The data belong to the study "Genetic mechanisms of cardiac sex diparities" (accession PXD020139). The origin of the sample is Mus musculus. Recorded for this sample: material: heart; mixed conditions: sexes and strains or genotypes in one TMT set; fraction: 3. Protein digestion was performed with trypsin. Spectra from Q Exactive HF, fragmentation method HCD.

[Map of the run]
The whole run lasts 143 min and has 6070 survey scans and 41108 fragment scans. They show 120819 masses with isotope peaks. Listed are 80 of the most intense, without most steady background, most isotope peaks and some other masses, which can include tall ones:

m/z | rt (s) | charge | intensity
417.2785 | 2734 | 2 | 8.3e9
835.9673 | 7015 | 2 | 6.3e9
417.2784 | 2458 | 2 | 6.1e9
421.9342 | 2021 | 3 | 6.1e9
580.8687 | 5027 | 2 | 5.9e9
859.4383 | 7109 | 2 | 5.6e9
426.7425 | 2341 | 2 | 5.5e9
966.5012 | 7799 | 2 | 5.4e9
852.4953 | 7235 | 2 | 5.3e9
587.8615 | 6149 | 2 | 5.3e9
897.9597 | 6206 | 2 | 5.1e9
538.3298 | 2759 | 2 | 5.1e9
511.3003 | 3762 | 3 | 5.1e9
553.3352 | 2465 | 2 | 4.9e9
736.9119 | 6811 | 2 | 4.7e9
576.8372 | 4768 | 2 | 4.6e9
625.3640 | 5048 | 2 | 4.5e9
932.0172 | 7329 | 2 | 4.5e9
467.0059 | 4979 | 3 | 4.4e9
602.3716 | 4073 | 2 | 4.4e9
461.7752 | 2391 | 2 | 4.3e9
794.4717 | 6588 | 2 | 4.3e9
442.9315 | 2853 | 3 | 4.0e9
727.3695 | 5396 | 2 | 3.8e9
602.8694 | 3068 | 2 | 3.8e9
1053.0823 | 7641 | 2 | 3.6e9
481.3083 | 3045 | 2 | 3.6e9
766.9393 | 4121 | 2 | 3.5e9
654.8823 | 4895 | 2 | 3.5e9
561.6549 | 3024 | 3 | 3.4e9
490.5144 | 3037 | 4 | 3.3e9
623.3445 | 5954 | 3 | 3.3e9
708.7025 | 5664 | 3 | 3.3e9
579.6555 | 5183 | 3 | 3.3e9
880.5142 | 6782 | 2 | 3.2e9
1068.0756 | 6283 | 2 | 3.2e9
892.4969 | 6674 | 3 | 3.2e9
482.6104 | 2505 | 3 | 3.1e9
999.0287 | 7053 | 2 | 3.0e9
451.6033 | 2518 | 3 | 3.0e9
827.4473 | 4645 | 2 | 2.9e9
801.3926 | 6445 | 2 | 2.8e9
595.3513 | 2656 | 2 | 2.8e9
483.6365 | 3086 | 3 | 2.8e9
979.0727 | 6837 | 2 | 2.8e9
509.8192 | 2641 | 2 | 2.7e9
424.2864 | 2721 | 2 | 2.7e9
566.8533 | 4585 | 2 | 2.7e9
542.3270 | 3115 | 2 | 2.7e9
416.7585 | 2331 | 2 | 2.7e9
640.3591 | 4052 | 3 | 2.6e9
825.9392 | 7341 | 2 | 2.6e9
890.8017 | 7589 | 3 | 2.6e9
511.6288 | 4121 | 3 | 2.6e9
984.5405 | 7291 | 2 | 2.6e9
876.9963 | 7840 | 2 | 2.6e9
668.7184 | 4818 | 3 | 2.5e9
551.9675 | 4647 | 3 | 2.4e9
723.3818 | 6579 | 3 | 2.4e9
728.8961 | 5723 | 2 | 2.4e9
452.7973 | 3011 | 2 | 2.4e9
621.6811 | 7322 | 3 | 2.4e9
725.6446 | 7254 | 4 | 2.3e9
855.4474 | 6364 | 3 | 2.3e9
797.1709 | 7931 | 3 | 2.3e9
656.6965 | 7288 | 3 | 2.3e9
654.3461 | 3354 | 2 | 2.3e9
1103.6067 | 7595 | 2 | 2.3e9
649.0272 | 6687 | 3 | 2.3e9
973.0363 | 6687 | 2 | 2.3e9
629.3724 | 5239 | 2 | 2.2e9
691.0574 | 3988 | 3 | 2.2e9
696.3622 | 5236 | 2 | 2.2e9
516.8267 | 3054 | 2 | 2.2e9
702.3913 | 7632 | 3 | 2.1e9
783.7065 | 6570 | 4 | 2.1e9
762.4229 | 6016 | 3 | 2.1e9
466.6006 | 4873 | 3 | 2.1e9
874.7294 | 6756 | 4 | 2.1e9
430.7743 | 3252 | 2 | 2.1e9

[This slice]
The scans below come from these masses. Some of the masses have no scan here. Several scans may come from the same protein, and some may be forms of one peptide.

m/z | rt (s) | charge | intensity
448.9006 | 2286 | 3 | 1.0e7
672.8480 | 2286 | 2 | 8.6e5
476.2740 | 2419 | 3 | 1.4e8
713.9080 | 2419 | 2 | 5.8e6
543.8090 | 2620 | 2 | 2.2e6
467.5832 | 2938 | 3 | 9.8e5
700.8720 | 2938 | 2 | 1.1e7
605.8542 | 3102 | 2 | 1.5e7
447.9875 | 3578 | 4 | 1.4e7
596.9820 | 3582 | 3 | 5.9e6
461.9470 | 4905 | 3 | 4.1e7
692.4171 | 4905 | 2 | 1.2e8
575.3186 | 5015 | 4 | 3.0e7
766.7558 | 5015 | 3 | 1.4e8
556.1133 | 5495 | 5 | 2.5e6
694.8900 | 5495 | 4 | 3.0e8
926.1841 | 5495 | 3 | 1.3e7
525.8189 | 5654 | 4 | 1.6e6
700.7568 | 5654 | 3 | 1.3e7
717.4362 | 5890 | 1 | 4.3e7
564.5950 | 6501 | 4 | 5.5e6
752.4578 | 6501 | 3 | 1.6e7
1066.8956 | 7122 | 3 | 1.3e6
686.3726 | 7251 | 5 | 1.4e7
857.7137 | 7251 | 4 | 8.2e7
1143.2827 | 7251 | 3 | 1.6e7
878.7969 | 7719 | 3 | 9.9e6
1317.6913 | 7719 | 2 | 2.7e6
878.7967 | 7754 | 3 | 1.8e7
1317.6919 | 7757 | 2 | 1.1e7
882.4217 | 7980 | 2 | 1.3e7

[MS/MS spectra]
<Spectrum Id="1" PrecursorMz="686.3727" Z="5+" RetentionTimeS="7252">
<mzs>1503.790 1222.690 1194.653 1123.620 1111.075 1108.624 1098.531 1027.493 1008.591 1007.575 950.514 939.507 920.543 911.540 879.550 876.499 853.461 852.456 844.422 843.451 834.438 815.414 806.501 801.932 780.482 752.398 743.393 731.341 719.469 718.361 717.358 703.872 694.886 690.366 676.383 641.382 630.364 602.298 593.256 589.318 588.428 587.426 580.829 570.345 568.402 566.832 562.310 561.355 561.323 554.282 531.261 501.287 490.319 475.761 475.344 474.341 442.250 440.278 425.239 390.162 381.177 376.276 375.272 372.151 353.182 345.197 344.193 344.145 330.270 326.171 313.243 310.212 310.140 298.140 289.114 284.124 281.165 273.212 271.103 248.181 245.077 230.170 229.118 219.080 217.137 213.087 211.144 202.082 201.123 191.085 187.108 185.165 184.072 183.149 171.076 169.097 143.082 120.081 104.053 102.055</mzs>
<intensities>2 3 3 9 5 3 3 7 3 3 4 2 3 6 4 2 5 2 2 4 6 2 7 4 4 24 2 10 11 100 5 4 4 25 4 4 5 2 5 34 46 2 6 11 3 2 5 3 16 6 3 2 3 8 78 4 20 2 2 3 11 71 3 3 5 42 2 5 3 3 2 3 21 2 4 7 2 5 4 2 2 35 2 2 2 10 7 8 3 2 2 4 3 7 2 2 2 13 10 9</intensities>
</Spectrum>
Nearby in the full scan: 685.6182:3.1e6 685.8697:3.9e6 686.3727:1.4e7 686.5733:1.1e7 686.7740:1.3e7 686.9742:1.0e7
Interpreted peaks: 376.276 is y(1) +K(+229.16), 475.344 is y(2) +V, 588.428 is y(3) +L, 719.469 is y(4) +M, 806.501 is y(5) +S, 920.543 is y(6) +N, 1007.575 is y(7) +S, 1108.624 is y(8) +T, 345.197 is b(1) +(+229.16)-D, 442.250 is b(2) +P, 589.318 is b(3) +F, 718.361 is b(4) +E, 815.414 is b(5) +P, 1027.493 is b(7) +PD, 1098.531 is b(8) +A, 834.438 is b(11) 2+ +PDK(+229.16), 939.507 is b(13) 2+ +PI, 1111.075 is b(16) 2+ +VED, 561.323 is a(3), 690.366 is a(4), 169.097 is int. AP, 183.149 is int. PI-CO, 184.072 is int. SN-H2O, 191.085 is int. SM-CO, 201.123 is int. VT, 202.082 is int. SN, 211.144 is int. PI, 213.087 is int. PD, 219.080 is int. SM, 229.118 is int. VE, 245.077 is int. ED, 271.103 is int. SNS-H2O, 284.124 is int. PDA, 289.114 is int. SNS, 310.140 is int. PPD, 310.212 is int. PIV, 344.145 is int. VED, 381.177 is int. PPDA, 390.162 is int. TSNS, 554.282 is int. PIVED, 568.402 is int. K(+229.16)PI, 570.345 is int. PDK(+229.16), 593.256 is int. PPDAPD, 641.382 is int. APDK(+229.16), 780.482 is int. PDK(+229.16)PI, 853.461 is int. PDAPDK(+229.16), 879.550 is int. PDK(+229.16)PIV, 102.055 is immonium E, 104.053 is immonium M, 120.081 is immonium F, 230.170 is intact tag
Peptide: (+229.16)-DPFEPPDAPDK(+229.16)PIVEDVTSNSMLVK(+229.16)
Assignment confidence: near certain
Source protein: Titin (Ttn, A2ASS6)

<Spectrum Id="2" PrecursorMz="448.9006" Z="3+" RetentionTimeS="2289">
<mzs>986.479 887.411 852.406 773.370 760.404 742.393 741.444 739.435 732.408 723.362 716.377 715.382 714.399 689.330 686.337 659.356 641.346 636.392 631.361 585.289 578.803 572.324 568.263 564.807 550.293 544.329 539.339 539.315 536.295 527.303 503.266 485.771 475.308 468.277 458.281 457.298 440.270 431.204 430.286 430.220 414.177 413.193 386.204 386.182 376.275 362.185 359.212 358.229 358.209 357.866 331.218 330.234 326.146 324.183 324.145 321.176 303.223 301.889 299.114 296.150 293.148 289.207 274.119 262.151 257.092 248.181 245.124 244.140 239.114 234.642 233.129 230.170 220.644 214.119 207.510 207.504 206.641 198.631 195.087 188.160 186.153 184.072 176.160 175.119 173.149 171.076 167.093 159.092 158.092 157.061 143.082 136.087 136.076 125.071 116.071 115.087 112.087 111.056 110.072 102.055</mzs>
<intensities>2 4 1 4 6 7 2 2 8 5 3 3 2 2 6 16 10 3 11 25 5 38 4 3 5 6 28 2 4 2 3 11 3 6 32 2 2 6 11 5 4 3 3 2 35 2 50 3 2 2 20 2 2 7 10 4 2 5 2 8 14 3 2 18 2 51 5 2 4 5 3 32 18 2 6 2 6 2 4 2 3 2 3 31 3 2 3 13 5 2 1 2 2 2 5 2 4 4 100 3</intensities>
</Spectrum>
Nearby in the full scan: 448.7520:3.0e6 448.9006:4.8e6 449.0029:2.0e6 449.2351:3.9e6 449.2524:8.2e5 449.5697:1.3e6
Interpreted peaks: 175.119 is y(1) +R, 262.151 is y(2) +S, 585.289 is y(4) +HW, 293.148 is y(4) 2+, 686.337 is y(5) +T, 773.370 is y(6) +S, 887.411 is y(7) +N, 986.479 is y(8) +V, 359.212 is b(1) +(+229.16)-E, 458.281 is b(2) +V, 572.324 is b(3) +N, 659.356 is b(4) +S, 760.404 is b(5) +T, 158.092 is y(1)-NH3, 244.140 is y(2)-H2O, 245.124 is y(2)-NH3, 430.220 is y(3)-H2O, 431.204 is y(3)-NH3, 568.263 is y(4)-NH3, 440.270 is b(2)-H2O, 641.346 is b(4)-H2O, 742.393 is b(5)-H2O, 331.218 is a(1), 430.286 is a(2), 544.329 is a(3), 631.361 is a(4), 732.408 is a(5), 214.119 is int. VN, 239.114 is int. TH, 274.119 is int. WS, 296.150 is int. HW-CO, 324.145 is int. HW, 326.146 is int. STH, 102.055 is immonium E, 110.072 is immonium H, 112.087 is immonium R-NH3, 159.092 is immonium W, 230.170 is intact tag
Peptide: (+229.16)-EVNSTHWSR
Assignment confidence: near certain
Source protein: Titin (Ttn, A2ASS6)

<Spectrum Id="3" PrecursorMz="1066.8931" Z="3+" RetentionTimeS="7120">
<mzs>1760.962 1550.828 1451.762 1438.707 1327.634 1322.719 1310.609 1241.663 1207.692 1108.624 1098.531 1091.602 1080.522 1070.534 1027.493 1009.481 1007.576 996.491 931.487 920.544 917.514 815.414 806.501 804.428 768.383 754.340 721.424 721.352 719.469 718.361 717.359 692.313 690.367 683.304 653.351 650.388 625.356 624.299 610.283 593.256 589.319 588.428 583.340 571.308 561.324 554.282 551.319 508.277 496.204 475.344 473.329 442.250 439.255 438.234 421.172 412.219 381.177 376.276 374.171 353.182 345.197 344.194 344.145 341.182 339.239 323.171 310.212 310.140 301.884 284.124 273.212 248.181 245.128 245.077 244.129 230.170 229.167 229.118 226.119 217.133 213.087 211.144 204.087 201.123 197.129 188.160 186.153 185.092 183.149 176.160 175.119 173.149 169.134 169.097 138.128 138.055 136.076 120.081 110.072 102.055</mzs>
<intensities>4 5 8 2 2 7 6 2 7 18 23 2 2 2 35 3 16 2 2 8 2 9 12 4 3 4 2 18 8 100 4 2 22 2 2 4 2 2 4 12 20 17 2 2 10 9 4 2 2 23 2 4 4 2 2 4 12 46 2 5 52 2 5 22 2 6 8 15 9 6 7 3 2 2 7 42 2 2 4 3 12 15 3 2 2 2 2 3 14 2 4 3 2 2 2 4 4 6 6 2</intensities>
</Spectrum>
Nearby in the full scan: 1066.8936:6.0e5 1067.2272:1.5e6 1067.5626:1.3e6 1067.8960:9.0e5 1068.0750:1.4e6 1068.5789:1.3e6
Against scan 1, the neutral mass is about 229.17 Da lighter. Recurring here: scan 1's y(1), y(2), y(3), y(4), y(5), y(6), y(7) and y(8). Shifted by that mass, divided by the ion's charge: scan 1's b(2) to 213.087, b(16) 2+ to 996.491.
Interpreted peaks: 376.276 is y(1) +K(+229.16), 475.344 is y(2) +V, 588.428 is y(3) +L, 719.469 is y(4) +M, 806.501 is y(5) +S, 920.544 is y(6) +N, 1007.576 is y(7) +S, 1108.624 is y(8) +T, 1207.692 is y(9) +V, 1322.719 is y(10) +D, 1451.762 is y(11) +E, 1550.828 is y(12) +V, 1760.962 is y(14) +PI, 213.087 is b(2) +DP, 683.304 is b(6), 1438.707 is b(11), 768.383 is b(12) 2+ +P, 996.491 is b(16) 2+, 1091.602 is y(8)-NH3, 653.351 is y(10)-NH3 2+, 185.092 is a(2), 284.124 is int. PDA, 310.140 is int. PPD, 310.212 is int. PIV, 344.145 is int. VED, 374.171 is int. PFE, 381.177 is int. PPDA, 439.255 is int. PIVE, 496.204 is int. PDAPD, 554.282 is int. PIVED, 593.256 is int. PPDAPD, 102.055 is immonium E, 120.081 is immonium F, 230.170 is intact tag
Peptide: DPFEPPDAPDK(+229.16)PIVEDVTSNSMLVK(+229.16)
Assignment confidence: near certain
Source protein: Titin (Ttn, A2ASS6)

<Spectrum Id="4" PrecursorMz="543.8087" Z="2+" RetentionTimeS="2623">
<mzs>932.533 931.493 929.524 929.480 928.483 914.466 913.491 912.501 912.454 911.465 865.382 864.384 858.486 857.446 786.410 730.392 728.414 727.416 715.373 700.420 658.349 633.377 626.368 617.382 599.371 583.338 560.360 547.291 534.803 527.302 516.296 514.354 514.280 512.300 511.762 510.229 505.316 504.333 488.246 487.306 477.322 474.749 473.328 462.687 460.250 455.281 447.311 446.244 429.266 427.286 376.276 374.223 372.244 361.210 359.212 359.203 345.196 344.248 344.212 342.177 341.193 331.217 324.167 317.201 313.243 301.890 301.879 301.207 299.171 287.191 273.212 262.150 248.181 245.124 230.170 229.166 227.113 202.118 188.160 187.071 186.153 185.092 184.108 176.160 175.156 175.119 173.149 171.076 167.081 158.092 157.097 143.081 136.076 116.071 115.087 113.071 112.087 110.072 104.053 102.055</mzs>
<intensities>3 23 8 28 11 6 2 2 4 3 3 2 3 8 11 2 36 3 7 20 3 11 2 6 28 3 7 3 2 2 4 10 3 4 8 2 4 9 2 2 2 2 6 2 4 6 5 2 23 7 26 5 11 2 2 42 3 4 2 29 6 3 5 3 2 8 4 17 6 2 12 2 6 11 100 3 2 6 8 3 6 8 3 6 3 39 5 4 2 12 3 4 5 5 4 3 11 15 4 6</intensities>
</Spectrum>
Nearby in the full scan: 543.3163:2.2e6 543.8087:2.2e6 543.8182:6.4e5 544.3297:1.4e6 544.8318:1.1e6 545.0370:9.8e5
Interpreted peaks: 175.119 is y(1) +R, 262.150 is y(2) +S, 359.203 is y(3) +P, 488.246 is y(4) +E, 658.349 is y(6) +IG, 715.373 is y(7) +G, 786.410 is y(8) +A, 301.207 is b(1) +(+229.16)-A, 372.244 is b(2) +A, 429.266 is b(3) +G, 599.371 is b(5) +IG, 728.414 is b(6) +E, 912.501 is b(8) +PS, 158.092 is y(1)-NH3, 245.124 is y(2)-NH3, 341.193 is y(3)-H2O, 342.177 is y(3)-NH3, 273.212 is a(1), 344.248 is a(2), 700.420 is a(6), 534.803 is parent-H2O 2+, 299.171 is int. AGIG, 102.055 is immonium E, 112.087 is immonium R-NH3, 230.170 is intact tag
Peptide: (+229.16)-AAGIGEPSR
Assignment confidence: near certain
Source protein: Titin (Ttn, A2ASS6)

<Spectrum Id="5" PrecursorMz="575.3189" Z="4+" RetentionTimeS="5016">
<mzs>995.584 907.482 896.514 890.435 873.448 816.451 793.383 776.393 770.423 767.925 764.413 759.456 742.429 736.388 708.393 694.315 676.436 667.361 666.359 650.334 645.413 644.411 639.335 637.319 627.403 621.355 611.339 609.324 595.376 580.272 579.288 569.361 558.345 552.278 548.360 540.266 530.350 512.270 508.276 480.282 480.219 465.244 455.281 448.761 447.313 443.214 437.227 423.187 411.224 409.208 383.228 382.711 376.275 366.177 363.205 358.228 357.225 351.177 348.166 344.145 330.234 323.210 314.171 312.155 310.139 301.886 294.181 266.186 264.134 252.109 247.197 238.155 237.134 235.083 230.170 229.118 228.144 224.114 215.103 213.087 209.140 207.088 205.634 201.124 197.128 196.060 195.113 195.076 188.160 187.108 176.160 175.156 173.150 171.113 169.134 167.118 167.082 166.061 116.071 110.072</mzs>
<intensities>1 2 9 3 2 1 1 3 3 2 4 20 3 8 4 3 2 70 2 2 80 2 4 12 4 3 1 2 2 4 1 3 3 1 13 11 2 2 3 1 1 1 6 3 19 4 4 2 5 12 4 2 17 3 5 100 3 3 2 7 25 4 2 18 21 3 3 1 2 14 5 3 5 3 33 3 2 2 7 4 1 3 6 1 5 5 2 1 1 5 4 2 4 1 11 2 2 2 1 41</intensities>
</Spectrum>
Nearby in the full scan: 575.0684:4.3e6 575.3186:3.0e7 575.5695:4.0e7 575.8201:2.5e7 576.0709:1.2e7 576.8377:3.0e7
Interpreted peaks: 376.275 is y(1) +K(+229.16), 447.313 is y(2) +A, 548.360 is y(3) +T, 645.413 is y(4) +P, 323.210 is y(4) 2+, 759.456 is y(5) +N, 896.514 is y(6) +H, 448.761 is y(6) 2+, 995.584 is y(7) +V, 767.925 is y(12) 2+, 816.451 is y(13) 2+ +P, 358.228 is b(1) +(+229.16)-Q, 455.281 is b(2) +P, 667.361 is b(4) +PD, 764.413 is b(5) +P, 530.350 is y(3)-H2O, 627.403 is y(4)-H2O, 742.429 is y(5)-NH3, 650.334 is b(4)-NH3, 330.234 is a(1), 167.118 is int. PP-CO, 169.134 is int. PV-CO, 187.108 is int. VD-CO, 195.113 is int. PP, 197.128 is int. PV, 201.124 is int. VE-CO, 209.140 is int. VH-CO, 213.087 is int. PD, 215.103 is int. VD, 224.114 is int. HN-CO, 229.118 is int. VE, 237.134 is int. VH, 252.109 is int. HN, 294.181 is int. PPV, 310.139 is int. PPD, 312.155 is int. PVD, 314.171 is int. VDV, 344.145 is int. DVE, 348.166 is int. EVH-H2O, 351.177 is int. VHN, 366.177 is int. EVH, 409.208 is int. DPPV, 411.224 is int. PVDV, 443.214 is int. VDVE, 465.244 is int. VEVH, 480.219 is int. EVHN, 508.276 is int. PPVDV, 540.266 is int. PVDVE, 637.319 is int. PPVDVE, 639.335 is int. PVDVEV, 110.072 is immonium H, 230.170 is intact tag
Peptide: (+229.16)-QPPDPPVDVEVHNPTAK(+229.16)
Assignment confidence: near certain
Source protein: Titin (Ttn, A2ASS6)

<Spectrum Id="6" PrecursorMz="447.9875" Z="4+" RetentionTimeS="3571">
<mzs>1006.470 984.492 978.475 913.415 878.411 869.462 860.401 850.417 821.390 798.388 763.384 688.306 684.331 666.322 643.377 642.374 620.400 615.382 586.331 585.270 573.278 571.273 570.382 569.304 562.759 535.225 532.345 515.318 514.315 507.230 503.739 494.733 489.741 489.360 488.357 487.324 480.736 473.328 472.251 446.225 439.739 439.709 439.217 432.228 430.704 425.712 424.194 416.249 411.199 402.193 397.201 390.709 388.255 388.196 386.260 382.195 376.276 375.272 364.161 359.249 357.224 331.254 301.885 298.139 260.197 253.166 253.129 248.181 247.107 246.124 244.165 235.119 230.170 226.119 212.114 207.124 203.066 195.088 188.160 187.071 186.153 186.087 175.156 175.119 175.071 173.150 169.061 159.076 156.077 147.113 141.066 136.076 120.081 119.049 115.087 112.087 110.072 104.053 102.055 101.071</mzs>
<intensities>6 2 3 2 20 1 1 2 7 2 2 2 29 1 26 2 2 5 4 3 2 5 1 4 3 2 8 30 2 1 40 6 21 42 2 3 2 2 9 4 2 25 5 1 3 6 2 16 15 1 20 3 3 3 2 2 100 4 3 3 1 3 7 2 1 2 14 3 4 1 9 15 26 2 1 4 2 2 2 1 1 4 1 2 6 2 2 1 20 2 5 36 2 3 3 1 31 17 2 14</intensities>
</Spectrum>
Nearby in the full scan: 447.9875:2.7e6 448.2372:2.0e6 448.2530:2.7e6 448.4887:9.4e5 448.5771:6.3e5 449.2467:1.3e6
Interpreted peaks: 376.276 is y(1) +K(+229.16), 489.360 is y(2) +I, 620.400 is y(3) +M, 203.066 is b(2) +DS, 472.251 is b(4) +LR, 569.304 is b(5) +P, 684.331 is b(6) +D, 821.390 is b(7) +H, 411.199 is b(7) 2+, 878.411 is b(8) +G, 439.709 is b(8) 2+, 1006.470 is b(9) +Q, 503.739 is b(9) 2+, 585.270 is b(10) 2+ +Y, 359.249 is y(1)-NH3, 298.139 is b(3)-H2O, 666.322 is b(6)-H2O, 402.193 is b(7)-H2O 2+, 860.401 is b(8)-H2O, 430.704 is b(8)-H2O 2+, 494.733 is b(9)-H2O 2+, 175.071 is a(2), 850.417 is a(8), 978.475 is a(9), 186.087 is int. GQ, 195.088 is int. HG, 357.224 is int. SLR, 535.225 is int. PDHGQ, 101.071 is immonium Q, 104.053 is immonium M, 110.072 is immonium H, 112.087 is immonium R-NH3, 136.076 is immonium Y, 230.170 is intact tag
Peptide: DSLRPDHGQYMIK(+229.16)
Assignment confidence: near certain
Source protein: Titin (Ttn, A2ASS6)

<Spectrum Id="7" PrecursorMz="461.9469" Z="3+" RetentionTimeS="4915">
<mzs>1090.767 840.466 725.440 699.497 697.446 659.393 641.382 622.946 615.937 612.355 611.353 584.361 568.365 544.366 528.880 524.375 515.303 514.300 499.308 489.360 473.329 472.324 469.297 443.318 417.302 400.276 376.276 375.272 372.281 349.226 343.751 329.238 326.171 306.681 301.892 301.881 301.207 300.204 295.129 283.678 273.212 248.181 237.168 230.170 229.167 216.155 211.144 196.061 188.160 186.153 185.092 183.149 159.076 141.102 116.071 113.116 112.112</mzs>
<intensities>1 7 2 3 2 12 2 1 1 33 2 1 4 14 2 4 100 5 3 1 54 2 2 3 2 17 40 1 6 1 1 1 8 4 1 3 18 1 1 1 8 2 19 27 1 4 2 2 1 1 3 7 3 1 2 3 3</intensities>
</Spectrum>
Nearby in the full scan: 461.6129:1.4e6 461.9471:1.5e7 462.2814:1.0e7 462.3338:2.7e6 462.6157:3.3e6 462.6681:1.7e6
Interpreted peaks: 376.276 is y(1) +K(+229.16), 473.329 is y(2) +P, 237.168 is y(2) 2+, 544.366 is y(3) +A, 659.393 is y(4) +D, 301.207 is b(1) +(+229.16)-A, 400.276 is b(2) +V, 515.303 is b(3) +D, 612.355 is b(4) +P, 725.440 is b(5) +I, 840.466 is b(6) +D, 641.382 is y(4)-H2O, 273.212 is a(1), 372.281 is a(2), 584.361 is a(4), 697.446 is a(5), 183.149 is int. PI-CO, 211.144 is int. PI, 326.171 is int. DPI, 230.170 is intact tag
Peptide: (+229.16)-AVDPIDAPK(+229.16)
Assignment confidence: near certain
Source protein: Titin (Ttn, A2ASS6)

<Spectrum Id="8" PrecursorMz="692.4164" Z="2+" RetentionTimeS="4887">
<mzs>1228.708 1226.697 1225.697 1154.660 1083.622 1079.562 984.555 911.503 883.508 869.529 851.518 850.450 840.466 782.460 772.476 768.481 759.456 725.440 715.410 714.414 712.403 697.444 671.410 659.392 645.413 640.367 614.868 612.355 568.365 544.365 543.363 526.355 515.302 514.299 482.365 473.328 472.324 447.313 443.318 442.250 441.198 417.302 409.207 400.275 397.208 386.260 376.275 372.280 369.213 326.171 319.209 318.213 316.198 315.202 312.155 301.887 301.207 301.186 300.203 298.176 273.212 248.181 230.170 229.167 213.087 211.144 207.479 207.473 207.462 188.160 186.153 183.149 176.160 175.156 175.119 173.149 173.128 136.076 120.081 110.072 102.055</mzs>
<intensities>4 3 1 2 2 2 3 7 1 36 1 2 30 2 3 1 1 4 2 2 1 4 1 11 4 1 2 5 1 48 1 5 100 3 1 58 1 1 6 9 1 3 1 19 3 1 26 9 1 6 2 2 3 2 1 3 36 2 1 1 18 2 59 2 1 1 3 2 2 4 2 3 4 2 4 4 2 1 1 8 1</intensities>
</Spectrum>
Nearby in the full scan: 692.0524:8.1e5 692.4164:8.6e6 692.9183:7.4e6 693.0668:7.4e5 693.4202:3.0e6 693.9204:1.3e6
The same neutral mass as scan 7, in a different charge state and at about the same time. The peaks in common include scan 7's b(3), b(4), b(5), b(6), y(1), y(2), y(3) and y(4).
Interpreted peaks: 376.275 is y(1) +K(+229.16), 473.328 is y(2) +P, 544.365 is y(3) +A, 659.392 is y(4) +D, 772.476 is y(5) +I, 869.529 is y(6) +P, 984.555 is y(7) +D, 1083.622 is y(8) +V, 301.207 is b(1) +(+229.16)-A, 400.275 is b(2) +V, 515.302 is b(3) +D, 612.355 is b(4) +P, 725.440 is b(5) +I, 840.466 is b(6) +D, 911.503 is b(7) +A, 526.355 is y(3)-H2O, 851.518 is y(6)-H2O, 273.212 is a(1), 372.280 is a(2), 697.444 is a(5), 883.508 is a(7), 183.149 is int. PI-CO, 211.144 is int. PI, 213.087 is int. DP, 312.155 is int. VDP, 326.171 is int. DPI, 397.208 is int. PIDA, 441.198 is int. DPID, 230.170 is intact tag
Peptide: (+229.16)-AVDPIDAPK(+229.16)
Assignment confidence: near certain
Source protein: Titin (Ttn, A2ASS6)

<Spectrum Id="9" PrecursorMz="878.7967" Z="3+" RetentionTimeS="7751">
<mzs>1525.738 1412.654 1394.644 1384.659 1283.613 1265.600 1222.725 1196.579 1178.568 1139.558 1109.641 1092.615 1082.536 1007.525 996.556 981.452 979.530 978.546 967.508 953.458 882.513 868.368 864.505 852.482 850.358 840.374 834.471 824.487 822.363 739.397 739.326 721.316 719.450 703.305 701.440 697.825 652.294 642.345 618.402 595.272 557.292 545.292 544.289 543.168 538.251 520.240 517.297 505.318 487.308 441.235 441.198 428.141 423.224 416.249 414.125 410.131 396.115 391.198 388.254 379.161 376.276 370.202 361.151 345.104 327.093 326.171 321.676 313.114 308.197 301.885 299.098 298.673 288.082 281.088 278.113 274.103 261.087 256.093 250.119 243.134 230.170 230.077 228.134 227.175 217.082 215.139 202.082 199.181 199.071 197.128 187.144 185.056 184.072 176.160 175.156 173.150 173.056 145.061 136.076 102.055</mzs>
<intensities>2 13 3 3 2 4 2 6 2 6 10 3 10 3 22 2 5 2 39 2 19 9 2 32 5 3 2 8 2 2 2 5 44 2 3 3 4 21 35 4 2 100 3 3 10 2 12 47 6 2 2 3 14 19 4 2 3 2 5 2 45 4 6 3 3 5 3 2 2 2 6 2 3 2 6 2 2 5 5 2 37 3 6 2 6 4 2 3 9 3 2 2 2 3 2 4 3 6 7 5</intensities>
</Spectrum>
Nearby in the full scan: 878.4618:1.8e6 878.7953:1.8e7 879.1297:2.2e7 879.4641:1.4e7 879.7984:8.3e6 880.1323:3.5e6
Interpreted peaks: 376.276 is y(1) +K(+229.16), 505.318 is y(2) +E, 618.402 is y(3) +L, 719.450 is y(4) +T, 882.513 is y(5) +Y, 996.556 is y(6) +N, 1109.641 is y(7) +I, 1222.725 is y(8) +I, 416.249 is b(1) +(+229.16)-W, 545.292 is b(2) +E, 642.345 is b(3) +P, 739.397 is b(4) +P, 852.482 is b(5) +L, 967.508 is b(6) +D, 1082.536 is b(7) +D, 1139.558 is b(8) +G, 1196.579 is b(9) +G, 1283.613 is b(10) +S, 1412.654 is b(11) +E, 1525.738 is b(12) +I, 487.308 is y(2)-H2O, 701.440 is y(4)-H2O, 864.505 is y(5)-H2O, 978.546 is y(6)-H2O, 979.530 is y(6)-NH3, 1092.615 is y(7)-NH3, 834.471 is b(5)-H2O, 1178.568 is b(9)-H2O, 1265.600 is b(10)-H2O, 1394.644 is b(11)-H2O, 388.254 is a(1), 517.297 is a(2), 824.487 is a(5), 1384.659 is a(11), 145.061 is int. GS, 173.056 is int. DG, 184.072 is int. GGS-H2O, 187.144 is int. TL-CO, 197.128 is int. TL-H2O, 199.071 is int. SE-H2O, 199.181 is int. II-CO, 202.082 is int. GGS, 215.139 is int. TL, 217.082 is int. SE, 227.175 is int. II, 228.134 is int. IN, 230.077 is int. DGG, 243.134 is int. EI, 250.119 is int. NY-CO, 256.093 is int. GSE-H2O, 274.103 is int. GSE, 278.113 is int. NY, 288.082 is int. DDG, 308.197 is int. PPL, 326.171 is int. PLD, 345.104 is int. DDGG, 361.151 is int. NYT-H2O, 379.161 is int. NYT, 391.198 is int. INY, 423.224 is int. PPLD, 441.198 is int. PLDD, 538.251 is int. PPLDD, 595.272 is int. PPLDDG, 102.055 is immonium E, 136.076 is immonium Y, 230.170 is intact tag
Peptide: (+229.16)-WEPPLDDGGSEIINYTLEK(+229.16)
Assignment confidence: near certain
Source protein: Titin (Ttn, A2ASS6)

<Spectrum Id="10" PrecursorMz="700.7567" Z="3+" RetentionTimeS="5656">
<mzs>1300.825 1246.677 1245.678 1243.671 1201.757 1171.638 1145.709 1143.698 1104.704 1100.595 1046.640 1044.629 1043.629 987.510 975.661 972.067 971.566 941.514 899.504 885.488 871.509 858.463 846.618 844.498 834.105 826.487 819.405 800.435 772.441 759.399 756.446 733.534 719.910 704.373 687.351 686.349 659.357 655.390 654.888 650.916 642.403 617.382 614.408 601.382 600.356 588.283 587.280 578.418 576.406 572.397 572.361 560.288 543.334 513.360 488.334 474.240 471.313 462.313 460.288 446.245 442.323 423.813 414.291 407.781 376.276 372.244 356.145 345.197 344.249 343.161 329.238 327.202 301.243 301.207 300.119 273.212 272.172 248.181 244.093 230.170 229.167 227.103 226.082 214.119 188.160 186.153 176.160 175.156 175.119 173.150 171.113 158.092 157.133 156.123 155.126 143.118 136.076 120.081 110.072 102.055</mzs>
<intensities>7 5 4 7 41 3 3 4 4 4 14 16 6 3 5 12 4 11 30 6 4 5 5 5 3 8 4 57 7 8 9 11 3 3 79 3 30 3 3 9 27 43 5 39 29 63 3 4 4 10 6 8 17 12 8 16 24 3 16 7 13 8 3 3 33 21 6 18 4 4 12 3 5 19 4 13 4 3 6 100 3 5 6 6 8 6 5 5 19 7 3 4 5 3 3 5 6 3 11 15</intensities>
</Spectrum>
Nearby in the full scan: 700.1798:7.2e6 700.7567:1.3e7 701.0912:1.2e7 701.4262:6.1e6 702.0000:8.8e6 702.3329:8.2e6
Interpreted peaks: 376.276 is y(1) +K(+229.16), 733.534 is y(2) +K(+229.16), 846.618 is y(3) +I, 423.813 is y(3) 2+, 975.661 is y(4) +E, 488.334 is y(4) 2+, 1104.704 is y(5) +E, 1201.757 is y(6) +P, 601.382 is y(6) 2+, 1300.825 is y(7) +V, 650.916 is y(7) 2+, 345.197 is b(1) +(+229.16)-D, 474.240 is b(2) +E, 588.283 is b(3) +N, 687.351 is b(4) +V, 800.435 is b(5) +I, 899.504 is b(6) +V, 642.403 is y(7)-NH3 2+, 446.245 is a(2), 560.288 is a(3), 659.357 is a(4), 772.441 is a(5), 871.509 is a(6), 327.202 is int. NVI, 343.161 is int. ENV, 356.145 is int. PEE, 826.487 is int. PEEIK(+229.16), 102.055 is immonium E, 230.170 is intact tag
Peptide: (+229.16)-DENVIVPEEIK(+229.16)K(+229.16)
Assignment confidence: near certain
Source protein: Titin (Ttn, A2ASS6)

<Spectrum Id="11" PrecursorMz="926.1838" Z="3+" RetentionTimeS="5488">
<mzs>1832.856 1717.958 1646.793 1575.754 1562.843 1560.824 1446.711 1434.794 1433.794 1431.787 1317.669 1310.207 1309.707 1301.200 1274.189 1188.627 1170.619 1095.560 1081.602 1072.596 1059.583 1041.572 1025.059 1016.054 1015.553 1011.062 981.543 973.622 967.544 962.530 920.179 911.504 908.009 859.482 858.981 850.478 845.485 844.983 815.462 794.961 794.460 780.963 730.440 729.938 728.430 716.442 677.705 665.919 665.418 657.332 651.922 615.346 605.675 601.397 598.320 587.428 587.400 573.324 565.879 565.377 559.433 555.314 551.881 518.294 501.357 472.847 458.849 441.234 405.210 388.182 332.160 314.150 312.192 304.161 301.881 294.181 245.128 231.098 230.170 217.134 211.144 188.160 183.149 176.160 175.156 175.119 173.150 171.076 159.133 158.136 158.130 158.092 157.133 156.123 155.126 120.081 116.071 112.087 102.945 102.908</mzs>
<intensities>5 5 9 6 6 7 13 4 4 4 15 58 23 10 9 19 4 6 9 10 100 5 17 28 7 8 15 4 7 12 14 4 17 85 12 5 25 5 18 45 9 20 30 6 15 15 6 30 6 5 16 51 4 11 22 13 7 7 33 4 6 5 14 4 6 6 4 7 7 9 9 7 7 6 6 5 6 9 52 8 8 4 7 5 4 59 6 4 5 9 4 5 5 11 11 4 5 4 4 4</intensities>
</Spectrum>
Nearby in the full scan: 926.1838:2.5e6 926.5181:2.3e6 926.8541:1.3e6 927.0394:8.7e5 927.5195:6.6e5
Interpreted peaks: 175.119 is y(1) +R, 304.161 is y(2) +E, 405.210 is y(3) +T, 518.294 is y(4) +L, 615.346 is y(5) +P, 728.430 is y(6) +L, 815.462 is y(7) +S, 962.530 is y(8) +F, 1059.583 is y(9) +P, 1188.627 is y(10) +E, 1317.669 is y(11) +E, 1446.711 is y(12) +E, 1575.754 is y(13) +E, 1646.793 is y(14) +A, 1832.856 is y(16) +GE, 1095.560 is y(17) 2+ +K(+229.16), 587.428 is b(1) +(+229.16)-K(+229.16), 472.847 is b(2) 2+ +K(+229.16), 501.357 is b(3) 2+ +G, 565.879 is b(4) 2+ +E, 601.397 is b(5) 2+ +A, 665.919 is b(6) 2+ +E, 730.440 is b(7) 2+ +E, 794.961 is b(8) 2+ +E, 1717.958 is b(9) +E, 859.482 is b(9) 2+, 908.009 is b(10) 2+ +P, 981.543 is b(11) 2+ +F, 1025.059 is b(12) 2+ +S, 1081.602 is b(13) 2+ +L, 158.092 is y(1)-NH3, 388.182 is y(3)-NH3, 598.320 is y(5)-NH3, 1041.572 is y(9)-H2O, 1170.619 is y(10)-H2O, 850.478 is b(9)-H2O 2+, 1016.054 is b(12)-H2O 2+, 1072.596 is b(13)-H2O 2+, 559.433 is a(1), 920.179 is parent-H2O 3+, 183.149 is int. LP-CO, 211.144 is int. LP, 217.134 is int. PF-CO, 231.098 is int. TE, 245.128 is int. PF, 294.181 is int. PLT-H2O, 312.192 is int. PLT, 314.150 is int. PFS-H2O, 332.160 is int. PFS, 441.234 is int. PLTE, 112.087 is immonium R-NH3, 120.081 is immonium F, 230.170 is intact tag
Peptide: (+229.16)-K(+229.16)K(+229.16)GEAEEEEPFSLPLTER
Assignment confidence: near certain
Source protein: Titin (Ttn, A2ASS6)

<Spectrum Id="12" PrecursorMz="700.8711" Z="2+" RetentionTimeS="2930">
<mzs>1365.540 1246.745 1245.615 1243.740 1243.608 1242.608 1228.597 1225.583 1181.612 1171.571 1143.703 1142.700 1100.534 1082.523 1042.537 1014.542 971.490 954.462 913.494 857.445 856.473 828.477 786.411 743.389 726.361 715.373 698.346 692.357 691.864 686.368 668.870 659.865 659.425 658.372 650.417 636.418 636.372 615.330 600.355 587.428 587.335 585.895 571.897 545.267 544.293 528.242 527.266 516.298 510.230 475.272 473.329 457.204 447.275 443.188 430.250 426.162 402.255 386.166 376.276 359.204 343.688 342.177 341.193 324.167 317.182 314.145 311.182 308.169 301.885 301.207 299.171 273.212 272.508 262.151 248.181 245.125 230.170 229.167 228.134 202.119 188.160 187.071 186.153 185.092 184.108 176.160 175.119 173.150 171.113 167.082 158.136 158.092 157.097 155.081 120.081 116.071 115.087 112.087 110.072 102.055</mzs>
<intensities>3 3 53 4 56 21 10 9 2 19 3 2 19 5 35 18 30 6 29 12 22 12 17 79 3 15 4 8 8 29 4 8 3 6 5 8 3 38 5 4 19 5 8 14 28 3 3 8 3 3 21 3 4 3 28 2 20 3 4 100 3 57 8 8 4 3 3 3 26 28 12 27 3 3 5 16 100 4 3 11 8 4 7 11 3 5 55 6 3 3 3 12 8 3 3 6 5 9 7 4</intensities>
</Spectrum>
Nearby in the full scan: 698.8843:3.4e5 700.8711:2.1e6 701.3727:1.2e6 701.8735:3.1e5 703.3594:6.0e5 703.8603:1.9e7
Against scan 4, this peptide measures about 314.12 Da heavier. The peaks in common include scan 4's b(1), y(1), y(2), y(3), y(7) and y(8). Shifted by that mass: that scan's b(2) to 686.368 (b(5) here), b(3) to 743.389 (b(6) here), b(5) to 913.494 (b(8) here), b(6) to 1042.537 (b(9) here).
Interpreted peaks: 175.119 is y(1) +R, 262.151 is y(2) +S, 359.204 is y(3) +P, 545.267 is y(5) +GE, 715.373 is y(7) +GI, 786.411 is y(8) +A, 857.445 is y(9) +A, 971.490 is y(10) +N, 1100.534 is y(11) +E, 301.207 is b(1) +(+229.16)-A, 430.250 is b(2) +E, 544.293 is b(3) +N, 615.330 is b(4) +A, 686.368 is b(5) +A, 743.389 is b(6) +G, 856.473 is b(7) +I, 913.494 is b(8) +G, 1042.537 is b(9) +E, 158.092 is y(1)-NH3, 245.125 is y(2)-NH3, 341.193 is y(3)-H2O, 342.177 is y(3)-NH3, 528.242 is y(5)-NH3, 698.346 is y(7)-NH3, 954.462 is y(10)-NH3, 1082.523 is y(11)-H2O, 527.266 is b(3)-NH3, 726.361 is b(6)-NH3, 273.212 is a(1), 402.255 is a(2), 516.298 is a(3), 587.335 is a(4), 658.372 is a(5), 828.477 is a(7), 1014.542 is a(9), 691.864 is parent-H2O 2+, 692.357 is parent-NH3 2+, 157.097 is int. PS-CO, 167.082 is int. PS-H2O, 171.113 is int. GI, 185.092 is int. PS, 187.071 is int. GE, 228.134 is int. GIG, 299.171 is int. AGIG, 314.145 is int. NAAG, 386.166 is int. ENAA, 102.055 is immonium E, 112.087 is immonium R-NH3, 230.170 is intact tag
Peptide: (+229.16)-AENAAGIGEPSR
Assignment confidence: near certain
Source protein: Titin (Ttn, A2ASS6)

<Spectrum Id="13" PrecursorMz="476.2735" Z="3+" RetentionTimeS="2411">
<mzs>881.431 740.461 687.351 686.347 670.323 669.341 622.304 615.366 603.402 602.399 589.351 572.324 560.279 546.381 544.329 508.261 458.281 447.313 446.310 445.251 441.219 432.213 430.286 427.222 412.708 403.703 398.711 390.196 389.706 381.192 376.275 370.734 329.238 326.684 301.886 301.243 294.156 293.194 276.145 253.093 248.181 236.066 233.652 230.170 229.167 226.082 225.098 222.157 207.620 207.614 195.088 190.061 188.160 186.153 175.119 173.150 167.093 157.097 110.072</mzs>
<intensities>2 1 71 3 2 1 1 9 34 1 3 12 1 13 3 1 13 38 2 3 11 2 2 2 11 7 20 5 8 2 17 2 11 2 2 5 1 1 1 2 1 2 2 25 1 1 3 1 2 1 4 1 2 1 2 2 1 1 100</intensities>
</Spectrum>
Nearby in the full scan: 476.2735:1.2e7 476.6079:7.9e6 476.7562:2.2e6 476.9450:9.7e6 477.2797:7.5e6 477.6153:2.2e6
Interpreted peaks: 376.275 is y(1) +K(+229.16), 447.313 is y(2) +A, 546.381 is y(3) +V, 603.402 is y(4) +G, 740.461 is y(5) +H, 370.734 is y(5) 2+, 329.238 is b(1) +(+229.16)-V, 458.281 is b(2) +E, 572.324 is b(3) +N, 687.351 is b(4) +D, 412.708 is b(5) 2+ +H, 881.431 is b(6) +G, 441.219 is b(6) 2+, 669.341 is b(4)-H2O, 670.323 is b(4)-NH3, 403.703 is b(5)-H2O 2+, 432.213 is b(6)-H2O 2+, 301.243 is a(1), 430.286 is a(2), 544.329 is a(3), 157.097 is int. GV, 167.093 is int. HG-CO, 195.088 is int. HG, 225.098 is int. DH-CO, 253.093 is int. DH, 294.156 is int. HGV, 110.072 is immonium H, 230.170 is intact tag
Peptide: (+229.16)-VENDHGVAK(+229.16)
Assignment confidence: near certain
Source protein: Titin (Ttn, A2ASS6)

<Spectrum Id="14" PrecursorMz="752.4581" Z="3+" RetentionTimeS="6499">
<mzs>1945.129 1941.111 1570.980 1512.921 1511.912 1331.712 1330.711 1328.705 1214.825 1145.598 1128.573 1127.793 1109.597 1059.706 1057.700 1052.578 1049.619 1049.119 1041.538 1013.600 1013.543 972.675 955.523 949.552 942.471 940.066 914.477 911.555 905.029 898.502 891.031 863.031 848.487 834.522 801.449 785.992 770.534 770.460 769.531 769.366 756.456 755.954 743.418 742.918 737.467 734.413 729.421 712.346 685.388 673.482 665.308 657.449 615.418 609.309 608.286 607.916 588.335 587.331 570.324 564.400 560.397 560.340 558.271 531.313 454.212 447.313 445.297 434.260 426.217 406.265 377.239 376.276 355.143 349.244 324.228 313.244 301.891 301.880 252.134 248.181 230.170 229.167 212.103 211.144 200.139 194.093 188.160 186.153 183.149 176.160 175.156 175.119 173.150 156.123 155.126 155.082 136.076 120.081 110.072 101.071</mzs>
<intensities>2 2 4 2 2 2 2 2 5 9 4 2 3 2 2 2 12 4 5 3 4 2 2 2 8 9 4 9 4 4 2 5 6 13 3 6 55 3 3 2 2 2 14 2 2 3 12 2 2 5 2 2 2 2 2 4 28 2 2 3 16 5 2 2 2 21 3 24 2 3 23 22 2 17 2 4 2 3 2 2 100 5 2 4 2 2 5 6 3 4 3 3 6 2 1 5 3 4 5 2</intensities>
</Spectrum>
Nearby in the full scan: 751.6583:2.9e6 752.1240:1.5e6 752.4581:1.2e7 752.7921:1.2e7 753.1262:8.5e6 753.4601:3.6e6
Interpreted peaks: 376.276 is y(1) +K(+229.16), 447.313 is y(2) +A, 560.397 is y(3) +L, 673.482 is y(4) +L, 770.534 is y(5) +P, 1127.793 is y(6) +K(+229.16), 564.400 is y(6) 2+, 1214.825 is y(7) +S, 607.916 is y(7) 2+, 657.449 is y(8) 2+ +V, 737.467 is y(9) 2+ +C(+57.02), 1570.980 is y(10) +P, 785.992 is y(10) 2+, 834.522 is y(11) 2+ +P, 863.031 is y(12) 2+ +G, 911.555 is y(13) 2+ +P, 940.066 is y(14) 2+ +G, 377.239 is b(1) +(+229.16)-F, 434.260 is b(2) +G, 531.313 is b(3) +P, 588.335 is b(4) +G, 685.388 is b(5) +P, 942.471 is b(7) +PC(+57.02), 1041.538 is b(8) +V, 1128.573 is b(9) +S, 743.418 is b(10) 2+ +K(+229.16), 848.487 is b(12) 2+ +PL, 905.029 is b(13) 2+ +L, 570.324 is b(4)-H2O, 734.413 is b(10)-H2O 2+, 349.244 is a(1), 406.265 is a(2), 560.340 is a(4), 914.477 is a(7), 1013.543 is a(8), 155.082 is int. GP, 183.149 is int. PL-CO, 211.144 is int. PL, 212.103 is int. GPG, 252.134 is int. PGP, 324.228 is int. PLL, 355.143 is int. PPC(+57.02), 445.297 is int. SK(+229.16), 454.212 is int. PPC(+57.02)V, 608.286 is int. PGPPC(+57.02)V, 801.449 is int. PC(+57.02)VSK(+229.16), 898.502 is int. PPC(+57.02)VSK(+229.16), 120.081 is immonium F, 230.170 is intact tag
Peptide: (+229.16)-FGPGPPC(+57.02)VSK(+229.16)PLLAK(+229.16)
Assignment confidence: near certain
Source protein: Titin (Ttn, A2ASS6)

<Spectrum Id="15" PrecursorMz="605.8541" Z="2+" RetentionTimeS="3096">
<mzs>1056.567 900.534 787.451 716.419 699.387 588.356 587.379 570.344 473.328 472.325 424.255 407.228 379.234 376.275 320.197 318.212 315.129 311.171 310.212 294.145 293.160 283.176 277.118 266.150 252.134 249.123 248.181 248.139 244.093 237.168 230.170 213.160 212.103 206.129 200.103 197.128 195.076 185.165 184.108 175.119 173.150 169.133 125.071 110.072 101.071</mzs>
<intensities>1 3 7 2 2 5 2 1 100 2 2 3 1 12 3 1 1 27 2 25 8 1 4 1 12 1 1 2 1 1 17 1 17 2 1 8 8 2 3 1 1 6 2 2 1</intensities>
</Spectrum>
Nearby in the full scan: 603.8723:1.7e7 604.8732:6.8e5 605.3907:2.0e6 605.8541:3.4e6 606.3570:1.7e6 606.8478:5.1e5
Interpreted peaks: 376.275 is y(1) +K(+229.16), 473.328 is y(2) +P, 588.356 is y(3) +D, 716.419 is y(4) +Q, 787.451 is y(5) +A, 900.534 is y(6) +I, 212.103 is b(2) +NP, 311.171 is b(3) +V, 424.255 is b(4) +I, 570.344 is y(3)-H2O, 699.387 is y(4)-NH3, 195.076 is b(2)-NH3, 293.160 is b(3)-H2O, 294.145 is b(3)-NH3, 407.228 is b(4)-NH3, 184.108 is a(2), 283.176 is a(3), 169.133 is int. PV-CO, 185.165 is int. VI-CO, 197.128 is int. PV, 200.103 is int. AQ, 213.160 is int. VI, 244.093 is int. QD, 310.212 is int. PVI, 315.129 is int. AQD, 101.071 is immonium Q, 230.170 is intact tag
Peptide: NPVIAQDPK(+229.16)
Assignment confidence: near certain
Source protein: Titin (Ttn, A2ASS6)

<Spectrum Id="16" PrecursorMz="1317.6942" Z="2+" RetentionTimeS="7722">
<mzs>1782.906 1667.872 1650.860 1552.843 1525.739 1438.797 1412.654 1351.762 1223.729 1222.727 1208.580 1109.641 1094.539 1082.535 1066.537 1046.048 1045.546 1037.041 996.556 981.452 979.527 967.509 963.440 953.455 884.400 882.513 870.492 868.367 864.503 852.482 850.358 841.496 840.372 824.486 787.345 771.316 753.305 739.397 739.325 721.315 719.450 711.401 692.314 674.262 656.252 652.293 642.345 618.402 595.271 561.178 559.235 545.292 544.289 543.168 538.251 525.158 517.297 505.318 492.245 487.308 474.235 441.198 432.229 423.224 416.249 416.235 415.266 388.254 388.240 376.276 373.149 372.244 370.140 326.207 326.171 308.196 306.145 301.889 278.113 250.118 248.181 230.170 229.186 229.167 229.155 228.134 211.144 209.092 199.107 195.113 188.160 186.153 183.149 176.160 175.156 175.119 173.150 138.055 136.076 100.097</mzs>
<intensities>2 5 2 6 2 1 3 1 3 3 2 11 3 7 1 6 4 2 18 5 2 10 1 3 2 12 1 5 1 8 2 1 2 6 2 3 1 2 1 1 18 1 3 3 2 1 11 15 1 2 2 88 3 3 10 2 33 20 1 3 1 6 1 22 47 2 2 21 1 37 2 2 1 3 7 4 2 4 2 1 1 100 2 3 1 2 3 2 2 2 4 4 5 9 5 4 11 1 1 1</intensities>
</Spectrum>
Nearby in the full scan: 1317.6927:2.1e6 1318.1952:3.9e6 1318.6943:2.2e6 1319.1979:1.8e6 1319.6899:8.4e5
Same neutral mass as scan 9, in a different charge state and at about the same time. Shared peaks include scan 9's y(1), y(2), y(3), y(4), y(5), y(6), y(7) and y(8).
Interpreted peaks: 376.276 is y(1) +K(+229.16), 505.318 is y(2) +E, 618.402 is y(3) +L, 719.450 is y(4) +T, 882.513 is y(5) +Y, 996.556 is y(6) +N, 1109.641 is y(7) +I, 1222.727 is y(8) +I, 1351.762 is y(9) +E, 1438.797 is y(10) +S, 1552.843 is y(12) +GG, 1667.872 is y(13) +D, 1782.906 is y(14) +D, 1045.546 is y(17) 2+ +PPL, 416.249 is b(1) +(+229.16)-W, 545.292 is b(2) +E, 642.345 is b(3) +P, 739.397 is b(4) +P, 852.482 is b(5) +L, 967.509 is b(6) +D, 1082.535 is b(7) +D, 1412.654 is b(11), 1525.739 is b(12) +I, 487.308 is y(2)-H2O, 864.503 is y(5)-H2O, 979.527 is y(6)-NH3, 1037.041 is y(17)-NH3 2+, 388.254 is a(1), 517.297 is a(2), 711.401 is a(4), 824.486 is a(5), 183.149 is int. PL-CO, 195.113 is int. PP, 211.144 is int. PL, 228.134 is int. IN, 250.118 is int. NY-CO, 278.113 is int. NY, 308.196 is int. PPL, 326.171 is int. PLD, 423.224 is int. PPLD, 441.198 is int. PLDD, 492.245 is int. INYT, 538.251 is int. PPLDD, 595.271 is int. PPLDDG, 136.076 is immonium Y, 230.170 is intact tag, 1046.048 is y(17) 2+ 13C, 1223.729 is y(8) 13C
Peptide: (+229.16)-WEPPLDDGGSEIINYTLEK(+229.16)
Assignment confidence: near certain
Source protein: Titin (Ttn, A2ASS6)

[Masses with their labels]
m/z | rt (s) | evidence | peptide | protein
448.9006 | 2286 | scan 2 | (+229.16)-EVNSTHWSR | Ttn
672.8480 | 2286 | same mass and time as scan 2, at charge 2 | (+229.16)-EVNSTHWSR | Ttn
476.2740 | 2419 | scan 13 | (+229.16)-VENDHGVAK(+229.16) | Ttn
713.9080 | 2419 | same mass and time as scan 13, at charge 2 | (+229.16)-VENDHGVAK(+229.16) | Ttn
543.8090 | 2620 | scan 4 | (+229.16)-AAGIGEPSR | Ttn
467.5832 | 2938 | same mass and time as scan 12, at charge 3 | (+229.16)-AENAAGIGEPSR | Ttn
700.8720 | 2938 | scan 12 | (+229.16)-AENAAGIGEPSR | Ttn
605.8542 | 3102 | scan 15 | NPVIAQDPK(+229.16) | Ttn
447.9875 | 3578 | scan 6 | DSLRPDHGQYMIK(+229.16) | Ttn
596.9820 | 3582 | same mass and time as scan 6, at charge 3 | DSLRPDHGQYMIK(+229.16) | Ttn
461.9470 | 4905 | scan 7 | (+229.16)-AVDPIDAPK(+229.16) | Ttn
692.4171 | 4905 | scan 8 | (+229.16)-AVDPIDAPK(+229.16) | Ttn
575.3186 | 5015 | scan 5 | (+229.16)-QPPDPPVDVEVHNPTAK(+229.16) | Ttn
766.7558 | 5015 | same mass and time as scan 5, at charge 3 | (+229.16)-QPPDPPVDVEVHNPTAK(+229.16) | Ttn
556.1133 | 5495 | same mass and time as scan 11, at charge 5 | (+229.16)-K(+229.16)K(+229.16)GEAEEEEPFSLPLTER | Ttn
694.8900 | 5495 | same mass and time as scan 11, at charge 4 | (+229.16)-K(+229.16)K(+229.16)GEAEEEEPFSLPLTER | Ttn
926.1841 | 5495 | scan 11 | (+229.16)-K(+229.16)K(+229.16)GEAEEEEPFSLPLTER | Ttn
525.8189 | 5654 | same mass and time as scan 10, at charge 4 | (+229.16)-DENVIVPEEIK(+229.16)K(+229.16) | Ttn
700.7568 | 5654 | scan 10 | (+229.16)-DENVIVPEEIK(+229.16)K(+229.16) | Ttn
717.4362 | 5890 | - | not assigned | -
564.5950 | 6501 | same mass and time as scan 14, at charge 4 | (+229.16)-FGPGPPC(+57.02)VSK(+229.16)PLLAK(+229.16) | Ttn
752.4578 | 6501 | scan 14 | (+229.16)-FGPGPPC(+57.02)VSK(+229.16)PLLAK(+229.16) | Ttn
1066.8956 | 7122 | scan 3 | DPFEPPDAPDK(+229.16)PIVEDVTSNSMLVK(+229.16) | Ttn
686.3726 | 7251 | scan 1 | (+229.16)-DPFEPPDAPDK(+229.16)PIVEDVTSNSMLVK(+229.16) | Ttn
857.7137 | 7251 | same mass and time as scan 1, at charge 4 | (+229.16)-DPFEPPDAPDK(+229.16)PIVEDVTSNSMLVK(+229.16) | Ttn
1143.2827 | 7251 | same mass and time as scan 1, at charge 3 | (+229.16)-DPFEPPDAPDK(+229.16)PIVEDVTSNSMLVK(+229.16) | Ttn
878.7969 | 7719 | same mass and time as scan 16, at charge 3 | (+229.16)-WEPPLDDGGSEIINYTLEK(+229.16) | Ttn
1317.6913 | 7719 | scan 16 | (+229.16)-WEPPLDDGGSEIINYTLEK(+229.16) | Ttn
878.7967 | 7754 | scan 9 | (+229.16)-WEPPLDDGGSEIINYTLEK(+229.16) | Ttn
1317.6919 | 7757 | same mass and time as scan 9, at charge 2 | (+229.16)-WEPPLDDGGSEIINYTLEK(+229.16) | Ttn
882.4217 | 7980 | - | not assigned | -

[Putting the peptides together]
- Scans 1, 2, 3, 4, 5, 6, 7, 8, 9, 10, 11, 12, 13, 14, 15 and 16: 13 peptides of Titin (Ttn, A2ASS6). These scans cover residues 16358-16383, 16445-16456, 16463-16471, 16505-16516, 16525-16542, 16559-16580, 16611-16629, 16672-16711 and 16731-16739 of its 35213 residues.